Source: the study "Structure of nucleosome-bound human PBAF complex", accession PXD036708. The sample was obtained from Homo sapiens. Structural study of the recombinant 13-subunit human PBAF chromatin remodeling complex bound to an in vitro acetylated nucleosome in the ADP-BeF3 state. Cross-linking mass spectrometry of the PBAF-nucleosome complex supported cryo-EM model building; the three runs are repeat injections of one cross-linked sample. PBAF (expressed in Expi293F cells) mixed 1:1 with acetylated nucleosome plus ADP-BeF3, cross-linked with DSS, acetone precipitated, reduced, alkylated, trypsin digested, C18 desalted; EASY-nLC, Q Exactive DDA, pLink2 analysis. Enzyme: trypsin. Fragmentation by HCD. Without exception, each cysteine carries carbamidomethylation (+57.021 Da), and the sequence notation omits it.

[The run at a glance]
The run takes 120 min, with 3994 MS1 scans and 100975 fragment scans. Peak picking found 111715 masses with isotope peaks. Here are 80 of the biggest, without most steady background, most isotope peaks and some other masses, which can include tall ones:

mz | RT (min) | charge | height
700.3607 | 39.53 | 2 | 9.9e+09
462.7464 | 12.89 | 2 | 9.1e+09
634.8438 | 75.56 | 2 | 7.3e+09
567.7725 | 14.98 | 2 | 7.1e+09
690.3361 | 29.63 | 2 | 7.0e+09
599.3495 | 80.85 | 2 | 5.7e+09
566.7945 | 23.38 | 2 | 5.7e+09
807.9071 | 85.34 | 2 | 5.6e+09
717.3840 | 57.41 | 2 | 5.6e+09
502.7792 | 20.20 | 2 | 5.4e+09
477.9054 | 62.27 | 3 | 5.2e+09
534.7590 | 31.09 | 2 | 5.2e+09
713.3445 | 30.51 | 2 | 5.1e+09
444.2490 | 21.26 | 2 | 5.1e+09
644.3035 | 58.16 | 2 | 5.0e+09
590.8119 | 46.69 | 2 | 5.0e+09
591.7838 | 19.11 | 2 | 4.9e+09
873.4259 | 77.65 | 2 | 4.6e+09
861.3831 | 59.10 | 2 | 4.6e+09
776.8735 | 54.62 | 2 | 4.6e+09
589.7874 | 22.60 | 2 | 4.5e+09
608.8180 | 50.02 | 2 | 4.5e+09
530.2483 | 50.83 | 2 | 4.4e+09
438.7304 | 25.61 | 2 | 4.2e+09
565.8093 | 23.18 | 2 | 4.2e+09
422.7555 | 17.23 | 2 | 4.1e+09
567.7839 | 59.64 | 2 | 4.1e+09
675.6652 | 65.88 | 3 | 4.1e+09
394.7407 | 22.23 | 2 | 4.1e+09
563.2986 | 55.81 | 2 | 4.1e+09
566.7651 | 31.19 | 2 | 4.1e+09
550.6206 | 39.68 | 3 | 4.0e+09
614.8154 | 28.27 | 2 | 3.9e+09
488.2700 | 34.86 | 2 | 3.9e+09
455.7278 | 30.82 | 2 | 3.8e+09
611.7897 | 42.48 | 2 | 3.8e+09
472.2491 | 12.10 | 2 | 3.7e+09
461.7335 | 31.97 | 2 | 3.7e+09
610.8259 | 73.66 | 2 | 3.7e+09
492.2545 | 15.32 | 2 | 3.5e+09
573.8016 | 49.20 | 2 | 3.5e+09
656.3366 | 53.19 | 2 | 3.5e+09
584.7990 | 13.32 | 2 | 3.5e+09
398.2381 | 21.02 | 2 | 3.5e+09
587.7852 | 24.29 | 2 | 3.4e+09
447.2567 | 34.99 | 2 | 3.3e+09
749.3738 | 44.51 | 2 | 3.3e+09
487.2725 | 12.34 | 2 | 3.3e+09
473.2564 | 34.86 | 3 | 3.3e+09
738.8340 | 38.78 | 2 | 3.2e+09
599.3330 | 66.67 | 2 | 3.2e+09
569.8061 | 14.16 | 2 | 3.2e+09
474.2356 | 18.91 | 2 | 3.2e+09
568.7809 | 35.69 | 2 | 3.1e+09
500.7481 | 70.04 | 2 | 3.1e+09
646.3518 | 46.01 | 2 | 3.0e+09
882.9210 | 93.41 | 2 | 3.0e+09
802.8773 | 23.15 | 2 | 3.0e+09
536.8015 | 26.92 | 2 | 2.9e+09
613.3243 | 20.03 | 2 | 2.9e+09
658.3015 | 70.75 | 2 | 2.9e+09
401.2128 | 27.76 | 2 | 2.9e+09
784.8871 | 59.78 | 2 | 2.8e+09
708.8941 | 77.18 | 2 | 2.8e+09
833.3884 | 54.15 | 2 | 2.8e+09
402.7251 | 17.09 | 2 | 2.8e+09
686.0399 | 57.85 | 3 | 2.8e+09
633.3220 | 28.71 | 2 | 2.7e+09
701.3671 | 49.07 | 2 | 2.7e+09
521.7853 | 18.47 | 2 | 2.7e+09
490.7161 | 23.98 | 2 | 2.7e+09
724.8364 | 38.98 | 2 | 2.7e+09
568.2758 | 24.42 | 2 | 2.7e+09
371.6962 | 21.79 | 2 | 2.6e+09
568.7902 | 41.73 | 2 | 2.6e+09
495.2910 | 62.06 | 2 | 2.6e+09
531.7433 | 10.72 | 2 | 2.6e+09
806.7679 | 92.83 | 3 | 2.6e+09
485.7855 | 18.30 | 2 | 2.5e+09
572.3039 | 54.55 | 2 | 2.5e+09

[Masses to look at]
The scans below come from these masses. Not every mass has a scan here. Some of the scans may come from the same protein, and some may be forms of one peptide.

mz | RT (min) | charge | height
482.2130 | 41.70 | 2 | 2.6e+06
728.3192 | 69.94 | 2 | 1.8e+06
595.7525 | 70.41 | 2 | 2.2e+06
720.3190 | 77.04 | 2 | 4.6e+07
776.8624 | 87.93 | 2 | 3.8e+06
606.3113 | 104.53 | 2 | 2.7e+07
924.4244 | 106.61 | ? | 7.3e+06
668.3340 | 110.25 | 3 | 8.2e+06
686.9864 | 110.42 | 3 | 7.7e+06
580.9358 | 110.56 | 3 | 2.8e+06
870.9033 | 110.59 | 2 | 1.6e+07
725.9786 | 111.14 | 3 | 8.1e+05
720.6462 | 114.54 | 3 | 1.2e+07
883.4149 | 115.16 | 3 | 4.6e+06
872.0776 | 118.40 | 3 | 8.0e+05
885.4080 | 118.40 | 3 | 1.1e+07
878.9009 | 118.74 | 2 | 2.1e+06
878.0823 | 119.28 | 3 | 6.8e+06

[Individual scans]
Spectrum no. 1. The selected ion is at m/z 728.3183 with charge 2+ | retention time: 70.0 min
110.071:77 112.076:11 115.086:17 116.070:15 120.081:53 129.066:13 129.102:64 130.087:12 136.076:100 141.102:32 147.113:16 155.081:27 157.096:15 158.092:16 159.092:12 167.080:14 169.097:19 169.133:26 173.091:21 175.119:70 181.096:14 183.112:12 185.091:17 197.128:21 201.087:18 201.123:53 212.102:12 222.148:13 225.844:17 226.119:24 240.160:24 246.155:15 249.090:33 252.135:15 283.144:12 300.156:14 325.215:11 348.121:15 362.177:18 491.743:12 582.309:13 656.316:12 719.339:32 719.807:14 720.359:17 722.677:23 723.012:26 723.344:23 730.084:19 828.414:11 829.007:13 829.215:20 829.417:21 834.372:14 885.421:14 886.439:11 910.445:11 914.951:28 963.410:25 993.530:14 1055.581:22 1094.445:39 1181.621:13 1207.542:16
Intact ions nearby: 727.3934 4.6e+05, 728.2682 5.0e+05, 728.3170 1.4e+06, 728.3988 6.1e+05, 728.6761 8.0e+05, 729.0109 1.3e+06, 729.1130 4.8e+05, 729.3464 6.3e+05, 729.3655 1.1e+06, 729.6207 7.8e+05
Interpretation: M[+15.9949]TIMEDYFAYR - secure
Peak annotations: 175.119 y1 | 719.339 y5 | 834.372 y6 | 963.410 y7 | 1094.445 y8 | 1207.542 y9 | 249.090 b2 | 362.177 b3 | 158.092 y1-NH3 | 185.091 b2-CH4SO | 719.807 parent-NH3(2+) | 120.081 imm F | 136.076 imm Y

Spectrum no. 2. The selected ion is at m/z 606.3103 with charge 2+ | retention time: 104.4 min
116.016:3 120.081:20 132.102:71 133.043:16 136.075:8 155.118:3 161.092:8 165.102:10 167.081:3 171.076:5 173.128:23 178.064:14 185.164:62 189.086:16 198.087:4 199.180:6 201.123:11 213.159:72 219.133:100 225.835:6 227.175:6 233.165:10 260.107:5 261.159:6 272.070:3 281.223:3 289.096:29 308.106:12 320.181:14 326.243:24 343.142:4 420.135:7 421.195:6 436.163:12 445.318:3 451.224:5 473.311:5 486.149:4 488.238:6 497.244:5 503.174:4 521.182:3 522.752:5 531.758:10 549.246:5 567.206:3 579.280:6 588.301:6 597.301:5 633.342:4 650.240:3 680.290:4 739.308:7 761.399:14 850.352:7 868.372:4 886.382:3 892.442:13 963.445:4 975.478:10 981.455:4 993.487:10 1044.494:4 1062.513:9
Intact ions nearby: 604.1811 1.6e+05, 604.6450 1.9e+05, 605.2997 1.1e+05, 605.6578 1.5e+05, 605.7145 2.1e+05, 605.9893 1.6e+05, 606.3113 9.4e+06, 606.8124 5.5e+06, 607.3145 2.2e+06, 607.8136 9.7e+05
Interpretation: VLLFCQMTSL - secure
Peak annotations: 132.102 y1 | 219.133 y2 | 320.181 y3 | 451.224 y4 | 579.280 y5 | 739.308 y6 | 886.382 y7 | 213.159 b2 | 326.243 b3 | 473.311 b4 | 633.342 b5 | 761.399 b6 | 892.442 b7 | 993.487 b8 | 201.123 y2-H2O | 868.372 y7-H2O | 981.455 y8-H2O | 975.478 b8-H2O | 1062.513 b9-H2O | 185.164 a2 | 445.318 a4 | 597.301 parent-H2O(2+) | 161.092 internal TS-CO | 171.076 internal TS-H2O | 189.086 internal TS | 199.180 internal LL-CO | 227.175 internal LL | 233.165 internal LF-CO | 260.107 internal QM | 261.159 internal LF | 289.096 internal CQ | 308.106 internal FC | 420.135 internal CQM | 436.163 internal FCQ | 521.182 internal CQMT | 549.246 internal LFCQ | 567.206 internal FCQM | 120.081 imm F | 133.043 imm C(cam)

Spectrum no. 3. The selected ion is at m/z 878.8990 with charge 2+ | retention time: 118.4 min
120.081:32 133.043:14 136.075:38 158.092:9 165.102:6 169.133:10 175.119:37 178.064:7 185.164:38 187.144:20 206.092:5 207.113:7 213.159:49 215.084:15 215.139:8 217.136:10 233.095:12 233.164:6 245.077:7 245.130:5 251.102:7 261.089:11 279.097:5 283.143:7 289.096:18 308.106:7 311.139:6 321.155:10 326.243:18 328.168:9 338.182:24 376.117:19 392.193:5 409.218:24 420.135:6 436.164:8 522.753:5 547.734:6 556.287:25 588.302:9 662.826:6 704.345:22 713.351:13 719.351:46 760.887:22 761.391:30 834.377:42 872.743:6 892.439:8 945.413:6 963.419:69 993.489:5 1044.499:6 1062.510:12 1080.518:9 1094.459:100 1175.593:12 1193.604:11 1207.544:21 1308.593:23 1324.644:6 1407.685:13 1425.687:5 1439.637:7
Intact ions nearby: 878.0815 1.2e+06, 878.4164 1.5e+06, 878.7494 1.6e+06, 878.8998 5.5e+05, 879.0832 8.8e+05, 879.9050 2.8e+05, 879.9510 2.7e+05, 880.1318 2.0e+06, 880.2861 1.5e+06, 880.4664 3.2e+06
Compared with scan 1, the neutral mass is about 301.16 Da heavier. Shared peaks include scan 1's y1, y5, y6, y7, y8 and y9.
Interpretation: TSLM[+15.9949]TIMEDYFAYR - secure
Peak annotations: 175.119 y1 | 338.182 y2 | 409.218 y3 | 556.287 y4 | 719.351 y5 | 834.377 y6 | 963.419 y7 | 1094.459 y8 | 547.734 y8(2+) | 1207.544 y9 | 1308.593 y10 | 158.092 y1-NH3 | 321.155 y2-NH3 | 392.193 y3-NH3 | 945.413 y7-H2O | 187.144 internal TI-CO | 215.139 internal TI | 217.136 internal IM-CO | 233.095 internal ME-CO | 245.077 internal ED | 245.130 internal IM | 251.102 internal DY-CO | 261.089 internal ME | 279.097 internal DY | 283.143 internal YF-CO | 311.139 internal YF | 376.117 internal MED | 120.081 imm F | 136.075 imm Y

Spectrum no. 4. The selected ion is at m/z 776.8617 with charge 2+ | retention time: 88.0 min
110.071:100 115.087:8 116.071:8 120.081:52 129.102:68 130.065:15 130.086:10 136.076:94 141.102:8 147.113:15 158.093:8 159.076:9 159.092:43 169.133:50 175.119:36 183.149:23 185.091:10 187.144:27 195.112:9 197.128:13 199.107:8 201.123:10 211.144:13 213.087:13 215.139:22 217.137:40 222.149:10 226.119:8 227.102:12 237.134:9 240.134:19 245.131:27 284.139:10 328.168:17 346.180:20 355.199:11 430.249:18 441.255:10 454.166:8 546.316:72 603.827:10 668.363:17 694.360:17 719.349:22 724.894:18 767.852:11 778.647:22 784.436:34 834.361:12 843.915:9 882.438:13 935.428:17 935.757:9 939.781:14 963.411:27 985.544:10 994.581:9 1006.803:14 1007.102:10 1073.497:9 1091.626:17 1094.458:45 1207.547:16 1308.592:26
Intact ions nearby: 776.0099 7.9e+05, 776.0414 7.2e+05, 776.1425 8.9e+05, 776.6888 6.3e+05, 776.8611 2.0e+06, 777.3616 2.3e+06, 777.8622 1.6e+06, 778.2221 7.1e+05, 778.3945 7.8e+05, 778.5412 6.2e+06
Against scan 1, this peptide measures about 97.09 Da heavier. The peaks in common include scan 1's y1, y7, y8 and y9. Shifted by that mass: scan 1's b2 to 346.180 (b3 here).
Interpretation: LMTIMEDYFAYR - secure
Peak annotations: 175.119 y1 | 963.411 y7 | 1094.458 y8 | 1207.547 y9 | 1308.592 y10 | 245.131 b2 | 346.180 b3 | 719.349 b6 | 834.361 b7 | 158.093 y1-NH3 | 328.168 b3-H2O | 441.255 b4-H2O | 217.137 a2 | 767.852 parent-H2O(2+) | 120.081 imm F | 136.076 imm Y

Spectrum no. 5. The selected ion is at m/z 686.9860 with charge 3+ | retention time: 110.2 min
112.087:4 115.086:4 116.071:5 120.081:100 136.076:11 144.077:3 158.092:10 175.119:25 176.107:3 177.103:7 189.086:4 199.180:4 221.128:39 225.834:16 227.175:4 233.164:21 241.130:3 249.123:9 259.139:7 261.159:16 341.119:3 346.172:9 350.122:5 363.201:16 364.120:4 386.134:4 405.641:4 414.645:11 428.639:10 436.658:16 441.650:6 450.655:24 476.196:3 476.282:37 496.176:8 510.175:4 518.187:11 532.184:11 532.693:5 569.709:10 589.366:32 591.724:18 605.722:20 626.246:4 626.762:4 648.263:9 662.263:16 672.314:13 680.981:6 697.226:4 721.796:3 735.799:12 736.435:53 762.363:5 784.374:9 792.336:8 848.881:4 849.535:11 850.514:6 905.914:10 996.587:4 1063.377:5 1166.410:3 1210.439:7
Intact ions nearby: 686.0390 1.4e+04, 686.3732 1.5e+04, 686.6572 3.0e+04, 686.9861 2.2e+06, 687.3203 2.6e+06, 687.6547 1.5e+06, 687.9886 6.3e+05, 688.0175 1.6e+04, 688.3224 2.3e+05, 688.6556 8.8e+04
Interpretation: TFNEPGSEYFIFLLSTR with a calcium ion in place of two protons (+37.947 Da) (unlocalised) - probable
Peak annotations: 175.119 y1 | 363.201 y3 | 476.282 y4 | 589.366 y5 | 736.435 y6 | 996.587 y8 | 784.374 y13(2+) | 905.914 y15(2+) | 249.123 b2 | 1063.377 b9 | 1210.439 b10 | 158.092 y1-NH3 | 259.139 y2-NH3 | 346.172 y3-NH3 | 221.128 a2 | 680.981 parent-H2O(3+) | 189.086 internal ST | 199.180 internal LL-CO | 227.175 internal LL | 233.164 internal FI-CO | 261.159 internal FI | 112.087 imm R-NH3 | 120.081 imm F | 136.076 imm Y

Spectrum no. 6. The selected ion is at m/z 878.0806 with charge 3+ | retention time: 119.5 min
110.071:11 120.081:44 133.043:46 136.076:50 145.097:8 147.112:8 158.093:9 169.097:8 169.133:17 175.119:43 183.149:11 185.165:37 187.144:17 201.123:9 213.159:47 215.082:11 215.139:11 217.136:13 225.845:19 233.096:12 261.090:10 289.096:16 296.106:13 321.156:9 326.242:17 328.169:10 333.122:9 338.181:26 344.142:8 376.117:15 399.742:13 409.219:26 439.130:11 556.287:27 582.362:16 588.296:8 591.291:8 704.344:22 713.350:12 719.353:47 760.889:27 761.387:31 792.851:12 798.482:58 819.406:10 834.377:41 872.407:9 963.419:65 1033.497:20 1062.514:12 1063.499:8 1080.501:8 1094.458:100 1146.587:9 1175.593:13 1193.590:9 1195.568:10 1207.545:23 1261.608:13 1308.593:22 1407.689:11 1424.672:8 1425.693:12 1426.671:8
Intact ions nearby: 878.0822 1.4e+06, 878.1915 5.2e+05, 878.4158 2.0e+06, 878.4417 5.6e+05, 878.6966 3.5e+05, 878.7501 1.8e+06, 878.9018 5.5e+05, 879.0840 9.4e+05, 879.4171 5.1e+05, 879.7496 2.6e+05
Against scan 4, the neutral mass is about 1079.51 Da heavier. Recurring here: that scan's y1, y7, y8, y9 and y10. Shifted by that mass: that scan's b3 to 1425.693 (b12 here).
Interpretation: VLLFCQMTSLMTIMEDYFAYR - secure
Peak annotations: 175.119 y1 | 338.181 y2 | 409.219 y3 | 556.287 y4 | 719.353 y5 | 834.377 y6 | 963.419 y7 | 1094.458 y8 | 1207.545 y9 | 1308.593 y10 | 213.159 b2 | 326.242 b3 | 1425.693 b12 | 158.093 y1-NH3 | 321.156 y2-NH3 | 1062.514 b9-H2O | 1063.499 b9-NH3 | 1175.593 b10-H2O | 1407.689 b12-H2O | 185.165 a2 | 872.407 parent-NH3(3+) | 187.144 internal TI-CO | 201.123 internal SL | 215.082 internal MT-H2O | 215.139 internal TI | 233.096 internal MT | 261.090 internal ME | 289.096 internal CQ | 376.117 internal MED | 120.081 imm F | 133.043 imm C(cam) | 136.076 imm Y
Further peaks fit a co-eluting peptide: TACYDIDVEVDDTLK, 2+, precursor 878.90. Ions: 147.112 y1 | 333.122 b3 | 819.406 y7 | 1033.497 y9 | 1146.587 y10 | 1261.608 y11 | 1424.672 y12

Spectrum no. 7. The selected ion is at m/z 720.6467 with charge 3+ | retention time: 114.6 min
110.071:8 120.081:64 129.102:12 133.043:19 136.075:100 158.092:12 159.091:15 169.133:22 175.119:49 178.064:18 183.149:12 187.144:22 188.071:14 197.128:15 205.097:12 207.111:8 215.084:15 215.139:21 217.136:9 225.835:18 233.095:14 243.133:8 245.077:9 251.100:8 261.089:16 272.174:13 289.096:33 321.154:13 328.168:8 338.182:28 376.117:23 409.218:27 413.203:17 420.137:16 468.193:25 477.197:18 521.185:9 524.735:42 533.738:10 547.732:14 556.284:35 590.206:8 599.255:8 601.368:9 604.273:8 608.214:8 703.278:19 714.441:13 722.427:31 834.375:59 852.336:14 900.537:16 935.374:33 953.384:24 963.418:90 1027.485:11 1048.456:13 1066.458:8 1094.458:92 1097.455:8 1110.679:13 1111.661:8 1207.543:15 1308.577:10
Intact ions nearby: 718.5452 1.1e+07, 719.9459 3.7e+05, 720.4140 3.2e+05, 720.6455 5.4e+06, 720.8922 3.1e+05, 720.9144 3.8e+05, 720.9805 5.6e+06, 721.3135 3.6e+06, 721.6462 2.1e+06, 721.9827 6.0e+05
Against scan 6, the neutral mass is about 472.30 Da lighter. Recurring here: scan 6's y2, y3, y4, y6, y7, y8, y9 and y10. Moved by the same mass: scan 6's b12 to 953.384 (b8 here).
Interpretation: CQMTSLMTIMEDYFAYR - secure
Peak annotations: 175.119 y1 | 338.182 y2 | 409.218 y3 | 556.284 y4 | 834.375 y6 | 963.418 y7 | 1094.458 y8 | 547.732 y8(2+) | 1207.543 y9 | 604.273 y9(2+) | 1308.577 y10 | 289.096 b2 | 420.137 b3 | 521.185 b4 | 608.214 b5 | 852.336 b7 | 953.384 b8 | 1066.458 b9 | 158.092 y1-NH3 | 321.154 y2-NH3 | 590.206 b5-H2O | 703.278 b6-H2O | 935.374 b8-H2O | 1048.456 b9-H2O | 133.043 a1 | 187.144 internal TI-CO | 197.128 internal TI-H2O | 215.084 internal MT-H2O | 215.139 internal TI | 233.095 internal MT | 245.077 internal ED | 261.089 internal ME | 376.117 internal MED | 120.081 imm F | 136.075 imm Y

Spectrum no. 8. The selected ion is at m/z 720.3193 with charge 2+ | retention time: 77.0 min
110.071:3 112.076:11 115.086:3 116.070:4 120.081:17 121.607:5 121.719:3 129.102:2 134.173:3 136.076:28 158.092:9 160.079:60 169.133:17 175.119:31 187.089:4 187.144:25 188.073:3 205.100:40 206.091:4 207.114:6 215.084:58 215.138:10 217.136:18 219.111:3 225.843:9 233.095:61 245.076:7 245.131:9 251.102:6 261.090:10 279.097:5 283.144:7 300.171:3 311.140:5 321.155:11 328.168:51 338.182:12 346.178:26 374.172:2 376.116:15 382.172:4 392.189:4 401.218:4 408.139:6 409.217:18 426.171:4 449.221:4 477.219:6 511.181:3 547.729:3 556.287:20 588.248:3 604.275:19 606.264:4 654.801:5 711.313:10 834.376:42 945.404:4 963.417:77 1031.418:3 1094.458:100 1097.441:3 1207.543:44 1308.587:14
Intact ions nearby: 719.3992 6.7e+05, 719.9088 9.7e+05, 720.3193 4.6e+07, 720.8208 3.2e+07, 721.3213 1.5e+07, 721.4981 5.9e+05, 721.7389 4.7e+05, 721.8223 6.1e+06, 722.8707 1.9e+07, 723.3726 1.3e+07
Against scan 1, this peptide measures about 16.00 Da lighter. Shared peaks include that scan's y1, y6, y7, y8 and y9. Shifted by that mass: that scan's b2 to 233.095, b3 to 346.178.
Interpretation: MTIMEDYFAYR - secure
Peak annotations: 175.119 y1 | 338.182 y2 | 409.217 y3 | 556.287 y4 | 834.376 y6 | 963.417 y7 | 1094.458 y8 | 547.729 y8(2+) | 1207.543 y9 | 604.275 y9(2+) | 1308.587 y10 | 654.801 y10(2+) | 233.095 b2 | 346.178 b3 | 477.219 b4 | 606.264 b5 | 1031.418 b8 | 158.092 y1-NH3 | 321.155 y2-NH3 | 392.189 y3-NH3 | 945.404 y7-H2O | 215.084 b2-H2O | 328.168 b3-H2O | 588.248 b5-H2O | 205.100 a2 | 449.221 a4 | 711.313 parent-H2O(2+) | 187.144 internal TI-CO | 215.138 internal TI | 217.136 internal IM-CO | 219.111 internal FA | 245.076 internal ED | 245.131 internal IM | 251.102 internal DY-CO | 261.090 internal ME | 279.097 internal DY | 283.144 internal YF-CO | 311.140 internal YF | 374.172 internal IME | 376.116 internal MED | 408.139 internal EDY | 120.081 imm F | 136.076 imm Y

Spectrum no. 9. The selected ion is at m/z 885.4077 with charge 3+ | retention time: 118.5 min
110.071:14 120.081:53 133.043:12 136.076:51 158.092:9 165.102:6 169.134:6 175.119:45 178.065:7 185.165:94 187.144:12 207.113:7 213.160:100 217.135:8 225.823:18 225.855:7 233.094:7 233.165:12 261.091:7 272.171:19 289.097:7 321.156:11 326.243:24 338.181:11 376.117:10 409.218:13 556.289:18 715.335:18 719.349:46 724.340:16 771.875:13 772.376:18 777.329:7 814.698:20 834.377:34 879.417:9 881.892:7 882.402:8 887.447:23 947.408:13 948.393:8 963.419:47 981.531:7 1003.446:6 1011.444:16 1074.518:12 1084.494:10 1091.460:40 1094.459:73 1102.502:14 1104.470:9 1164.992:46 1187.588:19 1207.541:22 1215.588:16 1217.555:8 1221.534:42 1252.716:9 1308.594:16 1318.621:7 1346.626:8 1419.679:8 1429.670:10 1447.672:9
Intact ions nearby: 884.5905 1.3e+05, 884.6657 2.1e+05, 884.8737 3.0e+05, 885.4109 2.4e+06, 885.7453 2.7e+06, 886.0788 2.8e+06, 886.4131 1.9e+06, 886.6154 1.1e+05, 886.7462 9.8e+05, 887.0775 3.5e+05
Interpretation: unassigned

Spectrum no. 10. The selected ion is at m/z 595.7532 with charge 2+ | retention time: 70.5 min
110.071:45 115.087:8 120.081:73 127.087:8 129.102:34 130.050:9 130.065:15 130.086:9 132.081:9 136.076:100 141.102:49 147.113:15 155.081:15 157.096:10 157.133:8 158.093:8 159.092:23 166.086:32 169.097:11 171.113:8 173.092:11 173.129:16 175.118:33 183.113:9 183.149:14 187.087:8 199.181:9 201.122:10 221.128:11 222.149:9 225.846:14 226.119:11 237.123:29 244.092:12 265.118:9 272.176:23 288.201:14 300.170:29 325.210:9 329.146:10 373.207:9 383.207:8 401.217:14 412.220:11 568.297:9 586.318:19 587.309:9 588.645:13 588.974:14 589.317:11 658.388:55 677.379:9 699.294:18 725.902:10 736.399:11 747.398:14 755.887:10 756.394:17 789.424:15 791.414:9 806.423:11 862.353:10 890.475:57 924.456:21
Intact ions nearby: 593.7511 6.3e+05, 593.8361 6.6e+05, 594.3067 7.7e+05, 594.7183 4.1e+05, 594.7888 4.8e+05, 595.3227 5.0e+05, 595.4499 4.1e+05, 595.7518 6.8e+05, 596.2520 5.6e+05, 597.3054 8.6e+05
Interpretation: TFNEPGSEYF - outside chance
Peak annotations: 166.086 y1 | 329.146 y2 | 699.294 y6 | 862.353 b8 | 221.128 a2 | 120.081 imm F | 136.076 imm Y

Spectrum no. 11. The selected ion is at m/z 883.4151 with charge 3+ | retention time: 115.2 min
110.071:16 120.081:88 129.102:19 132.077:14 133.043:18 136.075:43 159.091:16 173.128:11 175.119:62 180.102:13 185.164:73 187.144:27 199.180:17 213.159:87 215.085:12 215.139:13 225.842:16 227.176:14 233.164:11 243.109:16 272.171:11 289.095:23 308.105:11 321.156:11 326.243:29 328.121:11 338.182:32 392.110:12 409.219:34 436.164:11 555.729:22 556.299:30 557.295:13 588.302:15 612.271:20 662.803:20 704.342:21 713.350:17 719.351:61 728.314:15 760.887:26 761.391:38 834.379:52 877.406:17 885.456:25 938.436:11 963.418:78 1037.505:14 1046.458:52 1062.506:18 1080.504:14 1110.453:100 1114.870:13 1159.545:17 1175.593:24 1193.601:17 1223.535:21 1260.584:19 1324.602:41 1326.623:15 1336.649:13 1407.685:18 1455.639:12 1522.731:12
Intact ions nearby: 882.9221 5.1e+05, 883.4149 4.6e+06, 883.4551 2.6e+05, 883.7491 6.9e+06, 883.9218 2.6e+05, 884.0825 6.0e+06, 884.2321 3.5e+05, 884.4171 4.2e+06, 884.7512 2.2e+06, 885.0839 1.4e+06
Against scan 6, the neutral mass is about 16.00 Da heavier. Shared peaks include that scan's b2, b3, y1, y2, y3, y5, y6 and y7. Moved by the same mass: that scan's y8 to 1110.453, y9 to 1223.535, y10 to 1324.602.
Interpretation: VLLFCQMTSLMTIM[+15.9949]EDYFAYR - secure
Peak annotations: 175.119 y1 | 338.182 y2 | 409.219 y3 | 719.351 y5 | 834.379 y6 | 963.418 y7 | 1110.453 y8 | 555.729 y8(2+) | 1223.535 y9 | 612.271 y9(2+) | 1324.602 y10 | 662.803 y10(2+) | 1455.639 y11 | 728.314 y11(2+) | 213.159 b2 | 326.243 b3 | 761.391 b6 | 1193.601 b10 | 321.156 y2-NH3 | 1046.458 y8-CH4SO | 1159.545 y9-CH4SO | 1260.584 y10-CH4SO | 1062.506 b9-H2O | 1175.593 b10-H2O | 1407.685 b12-H2O | 185.164 a2 | 877.406 parent-H2O(3+) | 187.144 internal TI-CO | 199.180 internal LL-CO | 215.139 internal TI | 227.176 internal LL | 289.095 internal CQ | 308.105 internal FC | 392.110 internal M[+15.9949]ED | 436.164 internal FCQ | 120.081 imm F | 133.043 imm C(cam) | 136.075 imm Y

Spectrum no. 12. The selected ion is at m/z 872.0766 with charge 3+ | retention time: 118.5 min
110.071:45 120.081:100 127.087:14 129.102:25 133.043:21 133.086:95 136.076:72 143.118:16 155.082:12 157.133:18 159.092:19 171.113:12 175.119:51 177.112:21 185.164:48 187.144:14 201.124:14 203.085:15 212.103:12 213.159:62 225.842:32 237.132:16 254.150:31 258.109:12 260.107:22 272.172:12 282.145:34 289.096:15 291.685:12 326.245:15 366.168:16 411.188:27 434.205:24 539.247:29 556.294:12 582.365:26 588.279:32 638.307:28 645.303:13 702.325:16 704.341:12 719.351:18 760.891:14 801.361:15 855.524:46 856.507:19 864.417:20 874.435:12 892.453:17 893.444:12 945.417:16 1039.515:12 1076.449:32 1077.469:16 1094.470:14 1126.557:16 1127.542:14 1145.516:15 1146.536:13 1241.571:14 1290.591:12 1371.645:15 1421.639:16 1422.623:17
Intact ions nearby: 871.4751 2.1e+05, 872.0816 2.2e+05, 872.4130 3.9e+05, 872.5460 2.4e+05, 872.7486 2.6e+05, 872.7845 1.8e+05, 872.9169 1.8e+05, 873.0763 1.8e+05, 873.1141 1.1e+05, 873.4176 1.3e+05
Interpretation: VLLFCQMTSLMT[-18.0106]IMEDYFAYR - outside chance or VLLFCQMTSLMTIMED[-18.0106]YFAYR - outside chance
The fragments leave the site open.
Peak annotations for the leading candidate: 175.119 y1 | 556.294 y4 | 719.351 y5 | 1094.470 y8 | 1290.591 y10 | 1421.639 y11 | 801.361 y19(3+) | 213.159 b2 | 326.245 b3 | 892.453 b7 | 702.325 y5-NH3 | 945.417 y7-H2O | 1076.449 y8-H2O | 874.435 b7-H2O | 185.164 a2 | 120.081 imm F | 133.043 imm C(cam) | 136.076 imm Y

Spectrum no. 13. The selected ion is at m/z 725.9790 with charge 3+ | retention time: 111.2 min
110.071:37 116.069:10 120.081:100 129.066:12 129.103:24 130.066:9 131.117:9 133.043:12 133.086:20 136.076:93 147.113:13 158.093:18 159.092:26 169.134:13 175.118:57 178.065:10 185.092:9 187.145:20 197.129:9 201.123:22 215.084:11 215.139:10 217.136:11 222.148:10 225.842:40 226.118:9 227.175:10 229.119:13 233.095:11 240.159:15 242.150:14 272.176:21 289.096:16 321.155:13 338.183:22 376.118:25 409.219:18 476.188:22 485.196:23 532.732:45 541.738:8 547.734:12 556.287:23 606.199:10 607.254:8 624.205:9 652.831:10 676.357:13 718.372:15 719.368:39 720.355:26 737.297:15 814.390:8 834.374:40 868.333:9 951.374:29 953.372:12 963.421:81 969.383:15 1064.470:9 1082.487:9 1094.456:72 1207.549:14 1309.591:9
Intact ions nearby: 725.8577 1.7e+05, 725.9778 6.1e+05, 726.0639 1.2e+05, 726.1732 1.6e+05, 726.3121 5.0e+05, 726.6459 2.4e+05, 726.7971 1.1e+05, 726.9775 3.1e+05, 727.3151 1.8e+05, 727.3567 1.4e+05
Against scan 7, this peptide measures about 16.00 Da heavier. Recurring here: that scan's y2, y3, y4, y6, y7, y8, y8(2+) and y9. Shifted by that mass: that scan's b5 to 624.205, b7 to 868.333, b8 to 969.383.
Interpretation: CQM[+15.9949]TSLMTIMEDYFAYR - secure
Peak annotations: 175.118 y1 | 338.183 y2 | 409.219 y3 | 556.287 y4 | 834.374 y6 | 963.421 y7 | 1094.456 y8 | 547.734 y8(2+) | 1207.549 y9 | 289.096 b2 | 624.205 b5 | 737.297 b6 | 868.333 b7 | 969.383 b8 | 158.093 y1-NH3 | 321.155 y2-NH3 | 606.199 b5-H2O | 951.374 b8-H2O | 1064.470 b9-H2O | 133.043 a1 | 187.145 internal TI-CO | 197.129 internal TI-H2O | 201.123 internal SL | 215.084 internal MT-H2O | 215.139 internal TI | 233.095 internal MT | 376.118 internal MED | 120.081 imm F | 136.076 imm Y

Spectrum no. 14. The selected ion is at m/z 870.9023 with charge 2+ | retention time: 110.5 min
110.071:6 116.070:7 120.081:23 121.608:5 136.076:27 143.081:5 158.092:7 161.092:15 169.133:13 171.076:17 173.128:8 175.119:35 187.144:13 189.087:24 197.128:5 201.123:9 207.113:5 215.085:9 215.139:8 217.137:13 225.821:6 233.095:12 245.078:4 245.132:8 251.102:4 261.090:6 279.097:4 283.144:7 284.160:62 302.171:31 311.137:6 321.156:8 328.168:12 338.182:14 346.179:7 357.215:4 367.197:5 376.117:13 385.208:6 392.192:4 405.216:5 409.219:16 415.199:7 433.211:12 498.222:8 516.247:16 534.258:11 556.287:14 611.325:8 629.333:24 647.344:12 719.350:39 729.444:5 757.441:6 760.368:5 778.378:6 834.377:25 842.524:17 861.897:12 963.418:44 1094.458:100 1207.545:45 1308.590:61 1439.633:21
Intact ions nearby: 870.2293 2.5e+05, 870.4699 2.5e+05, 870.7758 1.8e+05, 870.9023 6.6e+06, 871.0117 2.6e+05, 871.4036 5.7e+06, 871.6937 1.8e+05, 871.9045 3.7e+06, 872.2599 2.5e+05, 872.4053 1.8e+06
Relative to scan 3, this peptide measures about 15.99 Da lighter. Recurring here: that scan's y3, y4, y5, y6, y7, y8, y9 and y10.
Interpretation: TSLMTIMEDYFAYR - secure
Peak annotations: 175.119 y1 | 338.182 y2 | 409.219 y3 | 556.287 y4 | 719.350 y5 | 834.377 y6 | 963.418 y7 | 1094.458 y8 | 1207.545 y9 | 1308.590 y10 | 1439.633 y11 | 189.087 b2 | 302.171 b3 | 433.211 b4 | 534.258 b5 | 647.344 b6 | 778.378 b7 | 158.092 y1-NH3 | 321.156 y2-NH3 | 392.192 y3-NH3 | 171.076 b2-H2O | 284.160 b3-H2O | 415.199 b4-H2O | 516.247 b5-H2O | 629.333 b6-H2O | 760.368 b7-H2O | 161.092 a2 | 405.216 a4 | 861.897 parent-H2O(2+) | 173.128 internal SL-CO | 187.144 internal TI-CO | 197.128 internal TI-H2O | 201.123 internal SL | 215.085 internal MT-H2O | 215.139 internal TI | 217.137 internal LM-CO | 233.095 internal MT | 245.078 internal ED | 245.132 internal LM | 251.102 internal DY-CO | 261.090 internal ME | 279.097 internal DY | 283.144 internal YF-CO | 311.137 internal YF | 328.168 internal LMT-H2O | 346.179 internal LMT | 376.117 internal MED | 120.081 imm F | 136.076 imm Y

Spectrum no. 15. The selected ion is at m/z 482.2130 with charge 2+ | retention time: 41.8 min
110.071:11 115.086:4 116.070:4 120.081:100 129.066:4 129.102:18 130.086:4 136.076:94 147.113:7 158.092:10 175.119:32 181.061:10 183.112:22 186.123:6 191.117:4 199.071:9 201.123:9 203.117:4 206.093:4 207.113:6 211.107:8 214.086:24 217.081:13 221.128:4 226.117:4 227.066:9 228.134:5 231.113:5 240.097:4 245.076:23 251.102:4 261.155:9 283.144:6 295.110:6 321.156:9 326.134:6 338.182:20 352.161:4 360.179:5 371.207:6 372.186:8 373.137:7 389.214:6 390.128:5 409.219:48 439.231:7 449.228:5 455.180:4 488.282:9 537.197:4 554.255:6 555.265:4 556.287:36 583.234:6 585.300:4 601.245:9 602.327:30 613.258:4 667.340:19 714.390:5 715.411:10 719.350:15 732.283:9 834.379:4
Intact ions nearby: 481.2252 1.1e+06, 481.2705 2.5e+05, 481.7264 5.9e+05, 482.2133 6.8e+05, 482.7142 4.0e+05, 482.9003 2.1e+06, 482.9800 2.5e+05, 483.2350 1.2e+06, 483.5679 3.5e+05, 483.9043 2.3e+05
Against scan 8, the neutral mass is about 476.21 Da lighter. The peaks in common include that scan's y1, y2, y3, y4 and y6.
Interpretation: EDYFAYR - secure
Peak annotations: 175.119 y1 | 338.182 y2 | 409.219 y3 | 556.287 y4 | 719.350 y5 | 360.179 y5(2+) | 834.379 y6 | 245.076 b2 | 158.092 y1-NH3 | 321.156 y2-NH3 | 227.066 b2-H2O | 390.128 b3-H2O | 537.197 b4-H2O | 217.081 a2 | 120.081 imm F | 136.076 imm Y

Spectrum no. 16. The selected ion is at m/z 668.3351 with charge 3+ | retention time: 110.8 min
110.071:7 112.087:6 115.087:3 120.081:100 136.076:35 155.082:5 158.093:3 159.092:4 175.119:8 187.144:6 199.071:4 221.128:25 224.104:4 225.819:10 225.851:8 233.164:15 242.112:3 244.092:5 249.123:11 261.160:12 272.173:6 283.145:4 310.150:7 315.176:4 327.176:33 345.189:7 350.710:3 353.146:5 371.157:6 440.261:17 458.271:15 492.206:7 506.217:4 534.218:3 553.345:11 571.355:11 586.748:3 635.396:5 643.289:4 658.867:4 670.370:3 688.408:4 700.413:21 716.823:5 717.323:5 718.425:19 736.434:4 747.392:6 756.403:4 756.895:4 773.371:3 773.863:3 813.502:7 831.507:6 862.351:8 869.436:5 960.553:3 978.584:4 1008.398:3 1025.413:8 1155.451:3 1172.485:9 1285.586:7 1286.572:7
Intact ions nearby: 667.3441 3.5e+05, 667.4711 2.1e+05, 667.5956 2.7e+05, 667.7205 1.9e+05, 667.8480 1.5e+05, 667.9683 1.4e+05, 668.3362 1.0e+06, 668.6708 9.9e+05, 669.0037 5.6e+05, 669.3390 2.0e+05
Interpretation: TFNEPGSEYFIFLLST[-18.0106]R - uncertain or TFNEPGSEYFIFLLS[-18.0106]TR - uncertain
The fragments leave the site open.
Peak annotations for the leading candidate: 175.119 y1 | 345.189 y3 | 458.271 y4 | 571.355 y5 | 718.425 y6 | 831.507 y7 | 978.584 y8 | 756.403 y13(2+) | 249.123 b2 | 492.206 b4 | 862.351 b8 | 1025.413 b9 | 1172.485 b10 | 1285.586 b11 | 158.093 y1-NH3 | 327.176 y3-H2O | 440.261 y4-H2O | 553.345 y5-H2O | 700.413 y6-H2O | 350.710 y6-H2O(2+) | 813.502 y7-H2O | 960.553 y8-H2O | 747.392 y13-H2O(2+) | 869.436 y15-NH3(2+) | 1008.398 b9-NH3 | 1155.451 b10-NH3 | 221.128 a2 | 155.082 internal PG | 224.104 internal PGS-H2O | 233.164 internal FI-CO | 242.112 internal PGS | 244.092 internal NE | 261.160 internal FI | 371.157 internal EPGS | 534.218 internal PGSEY | 112.087 imm R-NH3 | 120.081 imm F | 136.076 imm Y

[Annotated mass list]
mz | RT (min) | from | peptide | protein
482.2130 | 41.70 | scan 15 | EDYFAYR | SMARCA4
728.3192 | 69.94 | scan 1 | M[+15.9949]TIMEDYFAYR | SMARCA4
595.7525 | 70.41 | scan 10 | TFNEPGSEYF (only a guess) | SMARCA4, if the peptide is right
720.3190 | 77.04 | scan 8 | MTIMEDYFAYR | SMARCA4
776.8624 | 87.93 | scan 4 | LMTIMEDYFAYR | SMARCA4
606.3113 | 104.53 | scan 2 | VLLFCQMTSL | SMARCA4 (or a close relative)
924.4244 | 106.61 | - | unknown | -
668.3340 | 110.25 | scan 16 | TFNEPGSEYFIFLLST[-18.0106]R (site uncertain) | SMARCA4
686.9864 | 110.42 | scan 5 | TFNEPGSEYFIFLLSTR with a calcium ion in place of two protons (+37.947 Da); the site is not settled | SMARCA4
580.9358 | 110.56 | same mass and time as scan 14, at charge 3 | TSLMTIMEDYFAYR | SMARCA4
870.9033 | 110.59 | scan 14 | TSLMTIMEDYFAYR | SMARCA4
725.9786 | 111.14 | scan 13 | CQM[+15.9949]TSLMTIMEDYFAYR | SMARCA4
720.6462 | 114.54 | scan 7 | CQMTSLMTIMEDYFAYR | SMARCA4
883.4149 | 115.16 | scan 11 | VLLFCQMTSLMTIM[+15.9949]EDYFAYR | SMARCA4
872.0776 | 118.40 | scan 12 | VLLFCQMTSLMT[-18.0106]IMEDYFAYR (only a guess) | SMARCA4, if the peptide is right
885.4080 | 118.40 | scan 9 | unknown | -
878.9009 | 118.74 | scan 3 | TSLM[+15.9949]TIMEDYFAYR | SMARCA4
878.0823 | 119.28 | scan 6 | VLLFCQMTSLMTIMEDYFAYR | SMARCA4

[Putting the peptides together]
- Scans 1, 2, 3, 4, 5, 6, 7, 8, 11, 13, 14, 15 and 16: 8 peptides of SWI/SNF-related matrix-associated actin-dependent regulator of chromatin subfamily A member 4 (SMARCA4, P51532). These scans cover residues 1099-1119 and 1141-1157 of its 1647 residues. 1 of the peptides could also come from a close relative. Scans 10 and 12 may belong here too.